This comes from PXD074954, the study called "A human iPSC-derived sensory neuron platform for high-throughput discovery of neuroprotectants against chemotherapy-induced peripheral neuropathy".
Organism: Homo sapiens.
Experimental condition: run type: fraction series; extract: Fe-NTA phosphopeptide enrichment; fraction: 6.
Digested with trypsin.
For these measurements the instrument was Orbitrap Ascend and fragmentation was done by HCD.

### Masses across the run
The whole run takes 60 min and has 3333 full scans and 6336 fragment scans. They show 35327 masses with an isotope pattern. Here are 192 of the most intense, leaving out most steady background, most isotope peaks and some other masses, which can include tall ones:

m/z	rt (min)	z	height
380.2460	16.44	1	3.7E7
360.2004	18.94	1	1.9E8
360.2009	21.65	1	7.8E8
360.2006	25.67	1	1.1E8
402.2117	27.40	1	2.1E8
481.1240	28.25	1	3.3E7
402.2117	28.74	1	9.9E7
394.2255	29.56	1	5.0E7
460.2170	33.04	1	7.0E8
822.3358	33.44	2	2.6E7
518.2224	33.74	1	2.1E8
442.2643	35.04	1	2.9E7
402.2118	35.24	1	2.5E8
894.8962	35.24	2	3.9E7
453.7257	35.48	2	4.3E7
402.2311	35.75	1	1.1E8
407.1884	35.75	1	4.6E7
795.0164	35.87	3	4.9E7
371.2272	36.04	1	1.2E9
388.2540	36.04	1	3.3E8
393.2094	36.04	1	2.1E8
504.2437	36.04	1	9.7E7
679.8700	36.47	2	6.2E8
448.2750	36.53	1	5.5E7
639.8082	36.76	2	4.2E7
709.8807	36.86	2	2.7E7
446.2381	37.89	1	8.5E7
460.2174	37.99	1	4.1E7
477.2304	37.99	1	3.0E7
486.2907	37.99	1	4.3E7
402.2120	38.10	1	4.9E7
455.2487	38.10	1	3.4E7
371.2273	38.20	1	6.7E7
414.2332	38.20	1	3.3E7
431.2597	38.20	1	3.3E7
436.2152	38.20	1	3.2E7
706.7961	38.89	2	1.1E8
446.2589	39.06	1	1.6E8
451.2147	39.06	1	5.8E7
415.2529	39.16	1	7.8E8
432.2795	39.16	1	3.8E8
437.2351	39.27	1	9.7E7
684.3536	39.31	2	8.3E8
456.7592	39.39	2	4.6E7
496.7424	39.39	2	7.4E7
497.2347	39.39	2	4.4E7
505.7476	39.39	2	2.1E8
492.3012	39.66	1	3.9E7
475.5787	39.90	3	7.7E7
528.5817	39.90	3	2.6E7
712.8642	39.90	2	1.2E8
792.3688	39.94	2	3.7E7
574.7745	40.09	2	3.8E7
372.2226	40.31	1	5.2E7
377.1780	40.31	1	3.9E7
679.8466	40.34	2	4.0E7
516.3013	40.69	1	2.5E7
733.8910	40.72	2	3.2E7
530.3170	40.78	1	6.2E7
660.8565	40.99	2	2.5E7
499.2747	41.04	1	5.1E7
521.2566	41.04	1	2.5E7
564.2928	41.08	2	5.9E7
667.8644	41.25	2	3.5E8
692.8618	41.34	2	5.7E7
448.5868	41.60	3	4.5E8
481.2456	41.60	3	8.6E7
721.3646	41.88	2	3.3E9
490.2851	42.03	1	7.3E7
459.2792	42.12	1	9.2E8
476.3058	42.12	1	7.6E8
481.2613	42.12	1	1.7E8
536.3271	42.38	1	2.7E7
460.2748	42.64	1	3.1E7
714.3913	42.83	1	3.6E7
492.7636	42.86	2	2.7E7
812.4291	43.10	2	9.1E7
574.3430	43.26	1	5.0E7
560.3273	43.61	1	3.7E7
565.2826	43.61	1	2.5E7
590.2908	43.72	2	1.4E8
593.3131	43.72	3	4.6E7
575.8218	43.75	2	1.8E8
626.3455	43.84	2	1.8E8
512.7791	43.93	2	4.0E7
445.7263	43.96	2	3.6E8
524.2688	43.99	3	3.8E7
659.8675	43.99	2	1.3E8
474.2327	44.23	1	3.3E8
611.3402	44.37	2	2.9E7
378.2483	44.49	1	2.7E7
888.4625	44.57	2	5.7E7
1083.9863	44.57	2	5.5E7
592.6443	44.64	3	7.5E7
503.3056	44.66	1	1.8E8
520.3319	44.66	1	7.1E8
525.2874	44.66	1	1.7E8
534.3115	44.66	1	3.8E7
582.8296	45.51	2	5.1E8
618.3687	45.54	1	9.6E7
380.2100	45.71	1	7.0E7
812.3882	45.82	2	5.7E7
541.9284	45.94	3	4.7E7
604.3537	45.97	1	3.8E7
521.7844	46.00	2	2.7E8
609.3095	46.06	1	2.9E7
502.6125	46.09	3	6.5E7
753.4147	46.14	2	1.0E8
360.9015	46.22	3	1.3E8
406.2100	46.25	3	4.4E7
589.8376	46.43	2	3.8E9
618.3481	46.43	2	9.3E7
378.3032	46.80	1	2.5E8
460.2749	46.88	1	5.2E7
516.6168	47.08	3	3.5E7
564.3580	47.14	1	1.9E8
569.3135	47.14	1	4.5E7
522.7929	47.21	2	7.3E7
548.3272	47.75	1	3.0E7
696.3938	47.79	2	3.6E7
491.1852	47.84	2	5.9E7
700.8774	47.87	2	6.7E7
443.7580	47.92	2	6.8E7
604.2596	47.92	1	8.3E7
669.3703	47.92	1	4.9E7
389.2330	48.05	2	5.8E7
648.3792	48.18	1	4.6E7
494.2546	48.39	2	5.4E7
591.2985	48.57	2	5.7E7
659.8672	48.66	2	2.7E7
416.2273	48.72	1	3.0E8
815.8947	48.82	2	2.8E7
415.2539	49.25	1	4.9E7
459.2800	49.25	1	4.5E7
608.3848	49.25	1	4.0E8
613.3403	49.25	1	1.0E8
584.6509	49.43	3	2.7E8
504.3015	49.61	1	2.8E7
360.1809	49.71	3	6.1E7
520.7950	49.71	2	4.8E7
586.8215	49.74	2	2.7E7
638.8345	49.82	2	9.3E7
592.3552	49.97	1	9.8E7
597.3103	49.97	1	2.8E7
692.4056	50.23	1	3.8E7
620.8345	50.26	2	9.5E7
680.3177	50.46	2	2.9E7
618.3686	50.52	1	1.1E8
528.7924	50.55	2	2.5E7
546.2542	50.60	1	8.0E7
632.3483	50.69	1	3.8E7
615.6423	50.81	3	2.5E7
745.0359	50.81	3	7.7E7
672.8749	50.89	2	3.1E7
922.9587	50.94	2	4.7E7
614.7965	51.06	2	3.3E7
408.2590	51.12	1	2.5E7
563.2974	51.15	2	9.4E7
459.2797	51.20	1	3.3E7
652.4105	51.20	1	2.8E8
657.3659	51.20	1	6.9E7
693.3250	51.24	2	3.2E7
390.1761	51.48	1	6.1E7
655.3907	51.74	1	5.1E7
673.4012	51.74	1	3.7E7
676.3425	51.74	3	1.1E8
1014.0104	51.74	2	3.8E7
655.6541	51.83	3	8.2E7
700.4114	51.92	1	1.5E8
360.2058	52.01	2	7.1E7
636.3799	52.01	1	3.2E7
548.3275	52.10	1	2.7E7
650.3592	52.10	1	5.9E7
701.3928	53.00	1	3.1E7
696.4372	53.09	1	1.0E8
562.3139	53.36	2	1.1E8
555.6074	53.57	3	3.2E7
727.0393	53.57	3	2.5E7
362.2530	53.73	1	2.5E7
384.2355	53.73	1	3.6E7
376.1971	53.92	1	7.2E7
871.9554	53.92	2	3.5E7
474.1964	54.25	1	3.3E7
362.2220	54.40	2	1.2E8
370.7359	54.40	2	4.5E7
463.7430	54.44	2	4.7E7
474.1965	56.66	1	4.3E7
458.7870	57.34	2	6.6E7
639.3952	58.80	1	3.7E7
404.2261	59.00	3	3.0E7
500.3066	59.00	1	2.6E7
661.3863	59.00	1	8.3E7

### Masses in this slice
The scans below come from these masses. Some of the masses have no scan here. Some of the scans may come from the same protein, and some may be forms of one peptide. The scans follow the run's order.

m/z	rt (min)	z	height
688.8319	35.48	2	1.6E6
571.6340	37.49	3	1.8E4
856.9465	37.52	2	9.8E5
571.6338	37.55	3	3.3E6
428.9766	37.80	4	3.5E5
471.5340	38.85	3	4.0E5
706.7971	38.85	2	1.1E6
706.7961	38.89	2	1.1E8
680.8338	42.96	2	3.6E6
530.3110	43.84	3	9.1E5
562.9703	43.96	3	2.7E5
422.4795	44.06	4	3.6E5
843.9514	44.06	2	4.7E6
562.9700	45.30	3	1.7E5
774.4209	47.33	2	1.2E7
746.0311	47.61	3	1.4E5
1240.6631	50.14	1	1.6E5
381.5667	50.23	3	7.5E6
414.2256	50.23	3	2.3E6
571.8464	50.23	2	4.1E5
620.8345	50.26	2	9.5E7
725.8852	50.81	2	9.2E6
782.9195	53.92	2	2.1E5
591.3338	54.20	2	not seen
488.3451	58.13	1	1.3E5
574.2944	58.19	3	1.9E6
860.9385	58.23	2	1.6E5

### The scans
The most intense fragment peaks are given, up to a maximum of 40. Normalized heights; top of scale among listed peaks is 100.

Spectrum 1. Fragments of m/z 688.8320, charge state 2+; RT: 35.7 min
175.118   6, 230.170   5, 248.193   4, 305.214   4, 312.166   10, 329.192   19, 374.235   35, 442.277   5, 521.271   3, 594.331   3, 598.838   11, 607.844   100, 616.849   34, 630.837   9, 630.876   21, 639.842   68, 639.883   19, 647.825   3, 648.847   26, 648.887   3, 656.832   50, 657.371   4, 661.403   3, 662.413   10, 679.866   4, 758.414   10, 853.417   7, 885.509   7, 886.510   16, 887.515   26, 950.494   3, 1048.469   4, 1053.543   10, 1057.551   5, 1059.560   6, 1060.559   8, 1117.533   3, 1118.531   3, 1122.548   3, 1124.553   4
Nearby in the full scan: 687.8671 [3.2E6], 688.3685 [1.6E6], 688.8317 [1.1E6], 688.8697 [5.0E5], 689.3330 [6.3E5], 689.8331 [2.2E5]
Plausible peptides: {"[TMTpro]-M[Oxidation]S[Phospho]TSQIPGR": "very strong"}
Protein: Casein kinase I isoform delta (CSNK1D, P48730)
Peak labels:
p-98^2: 639.842
p-64^2: 656.832
y3: 329.192
y7: 758.414
y3-17: 312.166
y1: 175.118
y4: 442.277
b6: 1048.469
y6: 657.371
whole tag: 305.214
b2-98: 521.271
b6-98: 950.494

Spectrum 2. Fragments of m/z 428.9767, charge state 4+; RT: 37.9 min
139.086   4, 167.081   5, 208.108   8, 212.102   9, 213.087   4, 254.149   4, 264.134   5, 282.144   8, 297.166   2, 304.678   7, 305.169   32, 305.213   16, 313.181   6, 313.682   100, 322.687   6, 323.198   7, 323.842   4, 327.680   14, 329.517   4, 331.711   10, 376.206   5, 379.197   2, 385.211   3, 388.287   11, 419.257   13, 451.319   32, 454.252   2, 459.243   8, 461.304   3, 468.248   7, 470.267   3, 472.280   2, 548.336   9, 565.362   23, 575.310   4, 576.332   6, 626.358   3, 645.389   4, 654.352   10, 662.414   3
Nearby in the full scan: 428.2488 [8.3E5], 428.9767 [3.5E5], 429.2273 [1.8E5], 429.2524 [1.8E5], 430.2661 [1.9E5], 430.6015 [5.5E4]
Plausible peptides: {"[TMTpro]-NSS[Phospho]PPPSPNK[TMTpro]": "moderate", "[TMTpro]-NS[Phospho]SPPPSPNK[TMTpro]": "very weak"}
These differ only in where the modification sits.
Protein: Plasma membrane calcium-transporting ATPase 1 (ATP2B1, P20020)
Peak labels, assuming the first:
y1: 451.319
y2: 565.362
whole tag: 305.213
b1: 419.257
y3^2: 331.711
y2-17: 548.336
internal-PPS: 282.144
y3-17^2: 323.198
internal-PPS-18: 264.134
b3-98: 575.310
y3-17: 645.389
y3: 662.414
y6^2: 472.280
internal-PPPS: 379.197

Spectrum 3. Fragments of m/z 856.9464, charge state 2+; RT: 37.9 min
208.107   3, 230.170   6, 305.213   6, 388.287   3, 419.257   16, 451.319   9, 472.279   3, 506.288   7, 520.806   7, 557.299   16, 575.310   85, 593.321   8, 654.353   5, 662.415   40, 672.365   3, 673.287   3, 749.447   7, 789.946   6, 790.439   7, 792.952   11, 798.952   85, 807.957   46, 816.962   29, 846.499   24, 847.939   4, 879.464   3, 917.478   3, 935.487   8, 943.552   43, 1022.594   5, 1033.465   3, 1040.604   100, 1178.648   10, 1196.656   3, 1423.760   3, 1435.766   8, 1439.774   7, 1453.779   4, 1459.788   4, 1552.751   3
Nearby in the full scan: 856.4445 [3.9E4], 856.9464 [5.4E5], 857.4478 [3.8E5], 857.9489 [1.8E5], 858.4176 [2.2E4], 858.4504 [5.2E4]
Plausible peptides: {"[TMTpro]-NSS[Phospho]PPPSPNK[TMTpro]": "very strong"}
Protein: Plasma membrane calcium-transporting ATPase 1 (ATP2B1, P20020)
Peak labels:
y7: 1040.604
b3-98: 575.310
p-98^2: 807.957
y6: 943.552
y3: 662.415
y5: 846.499
b1: 419.257
y1: 451.319
b2: 506.288
y7^2: 520.806
y4: 749.447
whole tag: 305.213
y7-18: 1022.594
p-18^2: 847.939
b7-18: 1033.465
b3: 673.287
b4-98: 672.365
y6^2: 472.279
y9-98: 1196.656

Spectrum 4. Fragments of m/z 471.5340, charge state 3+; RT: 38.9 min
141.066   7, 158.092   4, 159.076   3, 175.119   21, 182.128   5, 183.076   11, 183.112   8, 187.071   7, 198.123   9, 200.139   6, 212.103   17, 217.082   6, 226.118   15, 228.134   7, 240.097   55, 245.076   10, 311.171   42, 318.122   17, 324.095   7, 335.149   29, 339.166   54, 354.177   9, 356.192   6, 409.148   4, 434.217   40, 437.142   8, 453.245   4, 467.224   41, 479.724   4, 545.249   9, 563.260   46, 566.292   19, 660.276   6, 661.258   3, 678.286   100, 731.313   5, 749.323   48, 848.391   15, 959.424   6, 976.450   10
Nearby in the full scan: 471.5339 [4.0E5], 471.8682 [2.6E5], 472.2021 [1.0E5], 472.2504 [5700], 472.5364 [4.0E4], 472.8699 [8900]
Plausible peptides: {"[Acetyl]-AS[Phospho]GVQVADEVC[Carbamidomethyl]R": "very strong"}
Protein: Destrin (DSTN, P60981)
Peak labels:
y5: 678.286
b3-98: 240.097
b4-98: 339.166
y6: 749.323
y4: 563.260
b5-98: 467.224
y3: 434.217
y2: 335.149
y1: 175.119
b6-98: 566.292
y2-17: 318.122
y7: 848.391
b2-98: 183.076
internal-DE: 245.076
y8: 976.450
y4-18: 545.249
b4: 437.142
internal-S[Phospho]GV: 324.095
internal-AD: 187.071
internal-VQ: 228.134
internal-VQ-28: 200.139
internal-DE-28: 217.082
y5-18: 660.276
y8-17: 959.424
y6-18: 731.313
a4: 409.148
y8-18^2: 479.724
y1-17: 158.092
y5-17: 661.258
internal-AD-28: 159.076

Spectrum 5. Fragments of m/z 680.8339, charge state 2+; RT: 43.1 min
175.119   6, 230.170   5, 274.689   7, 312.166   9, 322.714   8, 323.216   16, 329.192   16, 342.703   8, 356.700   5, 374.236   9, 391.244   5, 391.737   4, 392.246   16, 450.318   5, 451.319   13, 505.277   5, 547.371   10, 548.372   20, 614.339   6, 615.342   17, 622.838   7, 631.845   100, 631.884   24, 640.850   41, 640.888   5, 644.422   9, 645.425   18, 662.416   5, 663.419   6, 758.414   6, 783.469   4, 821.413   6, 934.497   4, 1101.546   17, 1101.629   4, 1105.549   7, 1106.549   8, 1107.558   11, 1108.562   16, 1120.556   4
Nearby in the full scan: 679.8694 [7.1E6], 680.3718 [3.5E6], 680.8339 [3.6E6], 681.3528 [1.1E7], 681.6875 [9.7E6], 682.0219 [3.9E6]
Against scan 1, the neutral mass is about 16.00 Da lighter. The peaks in common include that scan's y1, y3 and y7.
Plausible peptides: {"[TMTpro]-MS[Phospho]TSQIPGR": "strong"}
Protein: Casein kinase I isoform delta (CSNK1D, P48730)
Peak labels:
p-98^2: 631.845
y3: 329.192
y3-17: 312.166
b5-98: 821.413
y7: 758.414
y1: 175.119
b2-98: 505.277
b6-98: 934.497

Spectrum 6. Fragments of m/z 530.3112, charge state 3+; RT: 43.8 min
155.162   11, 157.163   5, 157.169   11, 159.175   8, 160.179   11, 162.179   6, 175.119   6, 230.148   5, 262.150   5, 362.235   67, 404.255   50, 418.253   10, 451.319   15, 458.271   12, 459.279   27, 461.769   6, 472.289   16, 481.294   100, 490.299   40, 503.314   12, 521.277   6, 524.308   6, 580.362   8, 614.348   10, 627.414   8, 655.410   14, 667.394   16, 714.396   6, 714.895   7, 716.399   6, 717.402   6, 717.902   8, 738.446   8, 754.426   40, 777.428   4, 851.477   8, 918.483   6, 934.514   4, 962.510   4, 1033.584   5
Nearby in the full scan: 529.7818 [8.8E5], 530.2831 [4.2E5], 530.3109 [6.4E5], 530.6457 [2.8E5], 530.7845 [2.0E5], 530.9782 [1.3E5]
Plausible peptides: {"[TMTpro]-GPPVT[Dehydrated]PSSEK[TMTpro]": "strong"}
Protein: CLIP-associating protein 1 (CLASP1, Q7Z460)
Peak labels:
b1: 362.235
y4: 754.426
y3: 667.394
y1: 451.319
b4: 655.410
y9^2: 614.348
y2: 580.362
a4: 627.414
b5: 738.446
y5: 851.477
p-18^3: 524.308
y7: 1033.584
y6: 934.514

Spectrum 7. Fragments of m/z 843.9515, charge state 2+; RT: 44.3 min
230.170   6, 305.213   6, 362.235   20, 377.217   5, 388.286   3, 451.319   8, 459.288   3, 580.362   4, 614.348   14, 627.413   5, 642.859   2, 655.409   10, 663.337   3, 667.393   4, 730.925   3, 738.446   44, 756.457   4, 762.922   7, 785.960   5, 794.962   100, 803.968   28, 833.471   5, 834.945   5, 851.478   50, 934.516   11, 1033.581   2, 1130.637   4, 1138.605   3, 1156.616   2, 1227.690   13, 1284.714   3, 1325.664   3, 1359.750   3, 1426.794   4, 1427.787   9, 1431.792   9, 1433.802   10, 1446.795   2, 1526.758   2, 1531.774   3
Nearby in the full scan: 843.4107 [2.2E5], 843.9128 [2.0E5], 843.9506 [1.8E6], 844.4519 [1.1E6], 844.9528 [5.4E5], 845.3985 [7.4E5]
Compared with scan 6, the neutral mass is about 97.98 Da heavier. Shared peaks include that scan's b1, b4, y1, y2, y3 and y5. Shifted by that mass, divided by the ion's charge: scan 6's y9^2 to 663.337.
Plausible peptides: {"[TMTpro]-GPPVT[Phospho]PSSEK[TMTpro]": "very strong"}
Protein: CLIP-associating protein 1 (CLASP1, Q7Z460)
Peak labels:
p-98^2: 794.962
y5: 851.478
b5-98: 738.446
b1: 362.235
y9-98^2: 614.348
y9-98: 1227.690
y6-98: 934.516
b4: 655.409
y1: 451.319
whole tag: 305.213
p-18^2: 834.945
y5-18: 833.471
a4: 627.413
y3: 667.393
y8-98: 1130.637
y2: 580.362
y9^2: 663.337
y9: 1325.664
b2: 459.288
b9-98: 1138.605
y7-98: 1033.581

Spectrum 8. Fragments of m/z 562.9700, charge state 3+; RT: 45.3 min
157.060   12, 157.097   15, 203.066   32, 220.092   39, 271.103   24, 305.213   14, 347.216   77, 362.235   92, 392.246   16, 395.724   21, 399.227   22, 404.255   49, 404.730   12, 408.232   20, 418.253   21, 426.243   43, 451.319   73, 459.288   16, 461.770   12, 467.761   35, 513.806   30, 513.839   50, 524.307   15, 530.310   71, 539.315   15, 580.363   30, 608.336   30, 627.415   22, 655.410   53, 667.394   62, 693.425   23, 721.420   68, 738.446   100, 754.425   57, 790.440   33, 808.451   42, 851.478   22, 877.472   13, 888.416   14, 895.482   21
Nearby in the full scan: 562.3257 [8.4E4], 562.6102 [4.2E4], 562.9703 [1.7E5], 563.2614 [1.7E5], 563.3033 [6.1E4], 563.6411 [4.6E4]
The same neutral mass as scan 7, at another charge. Recurring here: scan 7's b1, b2, b4, y1, y2, y3 and y5.
Plausible peptides: {"[TMTpro]-GPPVT[Phospho]PSSEK[TMTpro]": "very strong"}
Protein: CLIP-associating protein 1 (CLASP1, Q7Z460)
Peak labels:
b5-98: 738.446
b1: 362.235
y1: 451.319
p-98^3: 530.310
y3: 667.394
y4: 754.425
b4: 655.410
y5^2: 426.243
y6-98^2: 467.761
y2: 580.363
a4: 627.415
y5: 851.478
b2: 459.288
whole tag: 305.213

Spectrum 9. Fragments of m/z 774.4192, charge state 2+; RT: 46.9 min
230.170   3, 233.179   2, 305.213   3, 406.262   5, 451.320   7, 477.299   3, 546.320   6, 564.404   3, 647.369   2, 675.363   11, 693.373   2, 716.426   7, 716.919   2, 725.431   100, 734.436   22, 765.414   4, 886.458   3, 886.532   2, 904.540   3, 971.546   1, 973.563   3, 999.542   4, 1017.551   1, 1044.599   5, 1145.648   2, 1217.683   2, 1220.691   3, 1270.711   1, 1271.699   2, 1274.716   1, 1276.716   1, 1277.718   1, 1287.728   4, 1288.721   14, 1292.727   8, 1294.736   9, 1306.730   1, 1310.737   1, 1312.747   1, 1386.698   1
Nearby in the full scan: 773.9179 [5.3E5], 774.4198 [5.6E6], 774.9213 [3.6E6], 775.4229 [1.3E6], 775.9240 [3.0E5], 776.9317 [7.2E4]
Plausible peptides: {"[TMTpro]-TAS[Phospho]EPNLK[TMTpro]": "very strong"}
Protein: Histone deacetylase 4 (HDAC4, P56524) (or a close relative)
Peak labels:
p-98^2: 725.431
b4-98: 675.363
y1: 451.320
b3-98: 546.320
b1: 406.262
y7-98: 1044.599
b7-98: 999.542
p-18^2: 765.414
b6-98: 886.458
y6-98: 973.563
b2: 477.299
y5: 904.540
y2: 564.404
whole tag: 305.213
y5-18: 886.532

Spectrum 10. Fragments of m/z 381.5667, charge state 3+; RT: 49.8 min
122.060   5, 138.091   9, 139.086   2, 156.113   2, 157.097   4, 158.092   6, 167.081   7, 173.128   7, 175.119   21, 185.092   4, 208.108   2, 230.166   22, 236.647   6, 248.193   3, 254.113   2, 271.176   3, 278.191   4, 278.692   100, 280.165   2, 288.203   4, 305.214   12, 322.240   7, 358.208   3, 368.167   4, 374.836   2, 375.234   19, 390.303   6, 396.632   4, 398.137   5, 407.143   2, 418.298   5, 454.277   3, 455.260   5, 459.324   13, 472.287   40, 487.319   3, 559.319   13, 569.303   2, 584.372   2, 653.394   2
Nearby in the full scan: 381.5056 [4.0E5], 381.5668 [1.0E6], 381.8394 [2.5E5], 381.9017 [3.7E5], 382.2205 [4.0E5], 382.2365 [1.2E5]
Plausible peptides: {"[TMTpro]-LS[Dehydrated]PSPSLR": "strong"}
Protein: Zinc finger CCCH domain-containing protein 13 (ZC3H13, Q5T200)
Peak labels:
y4: 472.287
y1: 175.119
y3: 375.234
y5: 559.319
a2: 459.324
whole tag: 305.214
internal-S[Dehydrated]P: 167.081
a1: 390.303
y4^2: 236.647
y1-17: 158.092
y4-17: 455.260
b1: 418.298
y2: 288.203
internal-PS: 185.092
internal-PS-28: 157.097
b2: 487.319
y2-17: 271.176
y4-18: 454.277
y3-17: 358.208
internal-S[Dehydrated]P-28: 139.086
b3: 584.372
b4-18: 653.394
internal-S[Dehydrated]PS: 254.113
y5^2: 280.165

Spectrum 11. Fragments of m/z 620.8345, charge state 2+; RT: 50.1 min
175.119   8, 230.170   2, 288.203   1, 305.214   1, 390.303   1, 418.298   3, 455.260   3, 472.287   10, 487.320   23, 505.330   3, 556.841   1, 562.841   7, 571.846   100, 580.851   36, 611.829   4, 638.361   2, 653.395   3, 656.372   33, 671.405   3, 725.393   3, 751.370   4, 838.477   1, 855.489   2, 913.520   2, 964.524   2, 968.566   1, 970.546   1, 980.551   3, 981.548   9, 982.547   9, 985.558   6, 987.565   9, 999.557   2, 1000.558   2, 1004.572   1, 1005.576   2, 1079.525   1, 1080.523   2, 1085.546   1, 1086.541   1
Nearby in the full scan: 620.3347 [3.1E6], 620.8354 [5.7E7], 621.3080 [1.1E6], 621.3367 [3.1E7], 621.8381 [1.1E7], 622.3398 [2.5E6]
Relative to scan 10, the neutral mass is about 97.98 Da heavier. The peaks in common include scan 10's b1, y1, y2 and y4.
Plausible peptides: {"[TMTpro]-LS[Phospho]PSPSLR": "very strong"}
Protein: Zinc finger CCCH domain-containing protein 13 (ZC3H13, Q5T200)
Peak labels:
p-98^2: 571.846
y6: 656.372
b2-98: 487.320
y4: 472.287
y1: 175.119
b4-18: 751.370
p-18^2: 611.829
y4-17: 455.260
b1: 418.298
b4-98: 671.405
y7-98: 725.393
y6-18: 638.361
b6-98: 855.489
a1: 390.303
b7-98: 968.566
whole tag: 305.214
y2: 288.203

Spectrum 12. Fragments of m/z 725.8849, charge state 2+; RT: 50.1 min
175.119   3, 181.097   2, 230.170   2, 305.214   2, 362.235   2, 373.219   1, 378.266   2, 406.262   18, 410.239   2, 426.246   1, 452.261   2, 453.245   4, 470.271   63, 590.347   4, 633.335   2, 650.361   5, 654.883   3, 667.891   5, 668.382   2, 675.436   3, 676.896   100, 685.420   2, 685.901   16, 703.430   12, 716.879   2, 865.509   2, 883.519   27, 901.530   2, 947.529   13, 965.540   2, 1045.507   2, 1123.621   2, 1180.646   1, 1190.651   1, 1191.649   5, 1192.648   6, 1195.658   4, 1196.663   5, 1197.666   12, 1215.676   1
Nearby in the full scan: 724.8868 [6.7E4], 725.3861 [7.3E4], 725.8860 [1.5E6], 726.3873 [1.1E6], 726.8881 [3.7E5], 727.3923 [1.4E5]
Plausible peptides: {"[TMTpro]-TPSLPT[Phospho]PPTR": "very strong"}
Protein: Microtubule-associated protein tau (MAPT, P10636)
Peak labels:
p-98^2: 676.896
y4: 470.271
b6-98: 883.519
b1: 406.262
y9-98: 947.529
b4: 703.430
y6-98: 650.361
b3: 590.347
y4-17: 453.245
y1: 175.119
a4: 675.436
b4-18: 685.420
y9: 1045.507
a1: 378.266
whole tag: 305.214
y4-18: 452.261
p-18^2: 716.879
y3: 373.219

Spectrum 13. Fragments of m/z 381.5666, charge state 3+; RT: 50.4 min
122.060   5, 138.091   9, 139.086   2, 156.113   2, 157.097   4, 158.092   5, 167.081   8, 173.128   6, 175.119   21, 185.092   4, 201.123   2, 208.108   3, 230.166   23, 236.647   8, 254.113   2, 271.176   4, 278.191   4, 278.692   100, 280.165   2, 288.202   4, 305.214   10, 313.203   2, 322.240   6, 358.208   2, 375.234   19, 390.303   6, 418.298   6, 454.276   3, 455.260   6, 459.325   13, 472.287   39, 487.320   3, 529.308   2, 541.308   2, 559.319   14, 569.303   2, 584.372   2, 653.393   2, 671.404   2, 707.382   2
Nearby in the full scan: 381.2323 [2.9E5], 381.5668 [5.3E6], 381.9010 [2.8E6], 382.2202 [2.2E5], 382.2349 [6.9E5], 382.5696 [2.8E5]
Same precursor as scan 10. The peaks in common include scan 10's b3, y1, y2, y3, y4, y4^2, y5 and y5^2.
Plausible peptides: {"[TMTpro]-LS[Dehydrated]PSPSLR": "strong"}
Protein: Zinc finger CCCH domain-containing protein 13 (ZC3H13, Q5T200)
Peak labels:
y4: 472.287
y1: 175.119
y3: 375.234
y5: 559.319
a2: 459.325
whole tag: 305.214
y4^2: 236.647
internal-S[Dehydrated]P: 167.081
internal-SL-28: 173.128
b1: 418.298
y4-17: 455.260
a1: 390.303
y1-17: 158.092
y2: 288.202
internal-PS: 185.092
internal-PS-28: 157.097
y2-17: 271.176
b2: 487.320
y4-18: 454.276
b3: 584.372
y3-17: 358.208
internal-S[Dehydrated]P-28: 139.086
b4-18: 653.393
b4: 671.404
y5^2: 280.165
internal-S[Dehydrated]PS: 254.113
internal-SL: 201.123
y7-18: 707.382
y5-18: 541.308

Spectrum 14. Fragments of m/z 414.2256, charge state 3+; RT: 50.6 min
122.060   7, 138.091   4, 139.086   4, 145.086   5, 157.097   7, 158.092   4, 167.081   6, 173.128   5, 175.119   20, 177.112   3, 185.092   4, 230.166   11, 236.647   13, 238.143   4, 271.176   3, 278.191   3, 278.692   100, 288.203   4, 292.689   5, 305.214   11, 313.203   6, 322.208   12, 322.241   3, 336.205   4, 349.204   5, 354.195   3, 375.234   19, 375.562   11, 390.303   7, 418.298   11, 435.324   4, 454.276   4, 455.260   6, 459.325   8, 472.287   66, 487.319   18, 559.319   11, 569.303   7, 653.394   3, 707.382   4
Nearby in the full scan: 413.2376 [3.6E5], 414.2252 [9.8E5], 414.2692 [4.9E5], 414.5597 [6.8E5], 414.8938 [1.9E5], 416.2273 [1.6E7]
Same neutral mass as scan 11, in a different charge state and at about the same time. Recurring here: that scan's b1, y1, y2 and y4.
Plausible peptides: {"[TMTpro]-LS[Phospho]PSPSLR": "very strong"}
Protein: Zinc finger CCCH domain-containing protein 13 (ZC3H13, Q5T200)
Peak labels:
y4: 472.287
y1: 175.119
y3: 375.234
b2-98: 487.319
y4^2: 236.647
whole tag: 305.214
y5: 559.319
b1: 418.298
a1: 390.303
internal-PS-28: 157.097
internal-PS-18: 167.081
y4-17: 455.260
y1-17: 158.092
internal-PS: 185.092
y4-18: 454.276
y2: 288.203
y2-17: 271.176

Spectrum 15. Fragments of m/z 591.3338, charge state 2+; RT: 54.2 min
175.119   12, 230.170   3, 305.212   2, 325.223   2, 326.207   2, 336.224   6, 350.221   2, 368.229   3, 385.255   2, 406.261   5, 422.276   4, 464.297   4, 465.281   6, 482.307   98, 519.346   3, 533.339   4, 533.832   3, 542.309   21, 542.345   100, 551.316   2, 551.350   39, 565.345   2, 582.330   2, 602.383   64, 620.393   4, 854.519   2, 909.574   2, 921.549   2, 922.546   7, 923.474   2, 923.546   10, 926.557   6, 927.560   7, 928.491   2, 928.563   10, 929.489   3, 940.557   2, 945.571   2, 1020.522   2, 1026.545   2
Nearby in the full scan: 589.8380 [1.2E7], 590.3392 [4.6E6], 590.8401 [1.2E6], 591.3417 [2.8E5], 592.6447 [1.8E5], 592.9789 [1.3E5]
Plausible peptides: {"[TMTpro]-TLT[Phospho]PPLR": "very strong"}
Protein: Zinc finger CCCH domain-containing protein 13 (ZC3H13, Q5T200)
Peak labels:
p-98^2: 542.345
y4: 482.307
b3-98: 602.383
y1: 175.119
y4-17: 465.281
b1: 406.261
y4-18: 464.297
b2: 519.346
y3-17: 368.229
b6-98: 909.574
y5-98: 565.345
y3: 385.255
p-18^2: 582.330
whole tag: 305.212

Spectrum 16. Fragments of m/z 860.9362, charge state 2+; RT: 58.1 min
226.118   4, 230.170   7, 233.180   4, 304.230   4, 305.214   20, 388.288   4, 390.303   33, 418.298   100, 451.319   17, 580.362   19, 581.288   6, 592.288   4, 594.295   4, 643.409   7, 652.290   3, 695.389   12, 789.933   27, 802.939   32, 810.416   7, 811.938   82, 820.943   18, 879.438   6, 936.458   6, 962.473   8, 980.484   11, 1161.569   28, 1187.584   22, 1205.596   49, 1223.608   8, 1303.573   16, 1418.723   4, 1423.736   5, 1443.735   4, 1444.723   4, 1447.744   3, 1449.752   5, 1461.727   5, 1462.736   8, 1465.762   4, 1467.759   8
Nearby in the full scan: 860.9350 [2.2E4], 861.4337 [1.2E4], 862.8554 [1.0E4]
Plausible peptides: {"[TMTpro]-LPQTS[Phospho]DDEK[TMTpro]": "strong", "[TMTpro]-LPQT[Phospho]SDDEK[TMTpro]": "very weak"}
These differ only in where the modification sits.
Protein: SRA stem-loop-interacting RNA-binding protein, mitochondrial (SLIRP, Q9GZT3)
Peak labels, assuming the first:
b1: 418.298
y8-98: 1205.596
a1: 390.303
whole tag: 305.214
y2: 580.362
y1: 451.319
y8: 1303.573
y3: 695.389
y6-98: 980.484
b3: 643.409
y4: 810.416
y5-98: 879.438
internal-PQ: 226.118
y8^2: 652.290

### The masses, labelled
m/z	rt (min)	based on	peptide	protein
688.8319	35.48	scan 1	[TMTpro]-M[Oxidation]S[Phospho]TSQIPGR	CSNK1D
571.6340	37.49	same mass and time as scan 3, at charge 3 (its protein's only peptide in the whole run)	[TMTpro]-NSS[Phospho]PPPSPNK[TMTpro]	ATP2B1 (rests on one peptide)
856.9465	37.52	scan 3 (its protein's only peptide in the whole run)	[TMTpro]-NSS[Phospho]PPPSPNK[TMTpro]	ATP2B1 (rests on one peptide)
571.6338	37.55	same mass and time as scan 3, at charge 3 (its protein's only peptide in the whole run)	[TMTpro]-NSS[Phospho]PPPSPNK[TMTpro]	ATP2B1 (rests on one peptide)
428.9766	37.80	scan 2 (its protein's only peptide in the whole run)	[TMTpro]-NSS[Phospho]PPPSPNK[TMTpro] (site uncertain)	ATP2B1 (rests on one peptide)
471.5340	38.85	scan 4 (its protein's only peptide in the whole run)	[Acetyl]-AS[Phospho]GVQVADEVC[Carbamidomethyl]R	DSTN (rests on one peptide)
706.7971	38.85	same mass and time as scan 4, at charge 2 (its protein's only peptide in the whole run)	[Acetyl]-AS[Phospho]GVQVADEVC[Carbamidomethyl]R	DSTN (rests on one peptide)
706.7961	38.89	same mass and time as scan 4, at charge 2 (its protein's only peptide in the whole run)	[Acetyl]-AS[Phospho]GVQVADEVC[Carbamidomethyl]R	DSTN (rests on one peptide)
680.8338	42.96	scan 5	[TMTpro]-MS[Phospho]TSQIPGR	CSNK1D
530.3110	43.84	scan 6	[TMTpro]-GPPVT[Dehydrated]PSSEK[TMTpro]	CLASP1
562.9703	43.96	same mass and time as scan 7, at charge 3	[TMTpro]-GPPVT[Phospho]PSSEK[TMTpro]	CLASP1
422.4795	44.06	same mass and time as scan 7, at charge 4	[TMTpro]-GPPVT[Phospho]PSSEK[TMTpro]	CLASP1
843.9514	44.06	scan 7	[TMTpro]-GPPVT[Phospho]PSSEK[TMTpro]	CLASP1
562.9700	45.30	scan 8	[TMTpro]-GPPVT[Phospho]PSSEK[TMTpro]	CLASP1
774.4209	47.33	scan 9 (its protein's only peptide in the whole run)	[TMTpro]-TAS[Phospho]EPNLK[TMTpro]	HDAC4 (or a close relative) (rests on one peptide)
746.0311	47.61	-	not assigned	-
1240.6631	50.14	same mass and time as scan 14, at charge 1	[TMTpro]-LS[Phospho]PSPSLR	ZC3H13
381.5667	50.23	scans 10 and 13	[TMTpro]-LS[Dehydrated]PSPSLR	ZC3H13
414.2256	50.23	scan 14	[TMTpro]-LS[Phospho]PSPSLR	ZC3H13
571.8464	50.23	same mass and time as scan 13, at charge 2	[TMTpro]-LS[Dehydrated]PSPSLR	ZC3H13
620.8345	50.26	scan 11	[TMTpro]-LS[Phospho]PSPSLR	ZC3H13
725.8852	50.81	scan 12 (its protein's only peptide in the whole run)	[TMTpro]-TPSLPT[Phospho]PPTR	MAPT (rests on one peptide)
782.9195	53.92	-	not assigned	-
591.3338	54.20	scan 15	[TMTpro]-TLT[Phospho]PPLR	ZC3H13
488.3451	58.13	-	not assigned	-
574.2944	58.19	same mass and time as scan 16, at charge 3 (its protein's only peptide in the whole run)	[TMTpro]-LPQTS[Phospho]DDEK[TMTpro] (site uncertain)	SLIRP (rests on one peptide)
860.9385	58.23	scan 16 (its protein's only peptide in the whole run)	[TMTpro]-LPQTS[Phospho]DDEK[TMTpro] (site uncertain)	SLIRP (rests on one peptide)

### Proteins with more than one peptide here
- Scans 10, 11, 13, 14 and 15: 2 peptides of Zinc finger CCCH domain-containing protein 13 (ZC3H13, Q5T200). These scans cover residues 206-213 and 362-368 of its 1668 residues.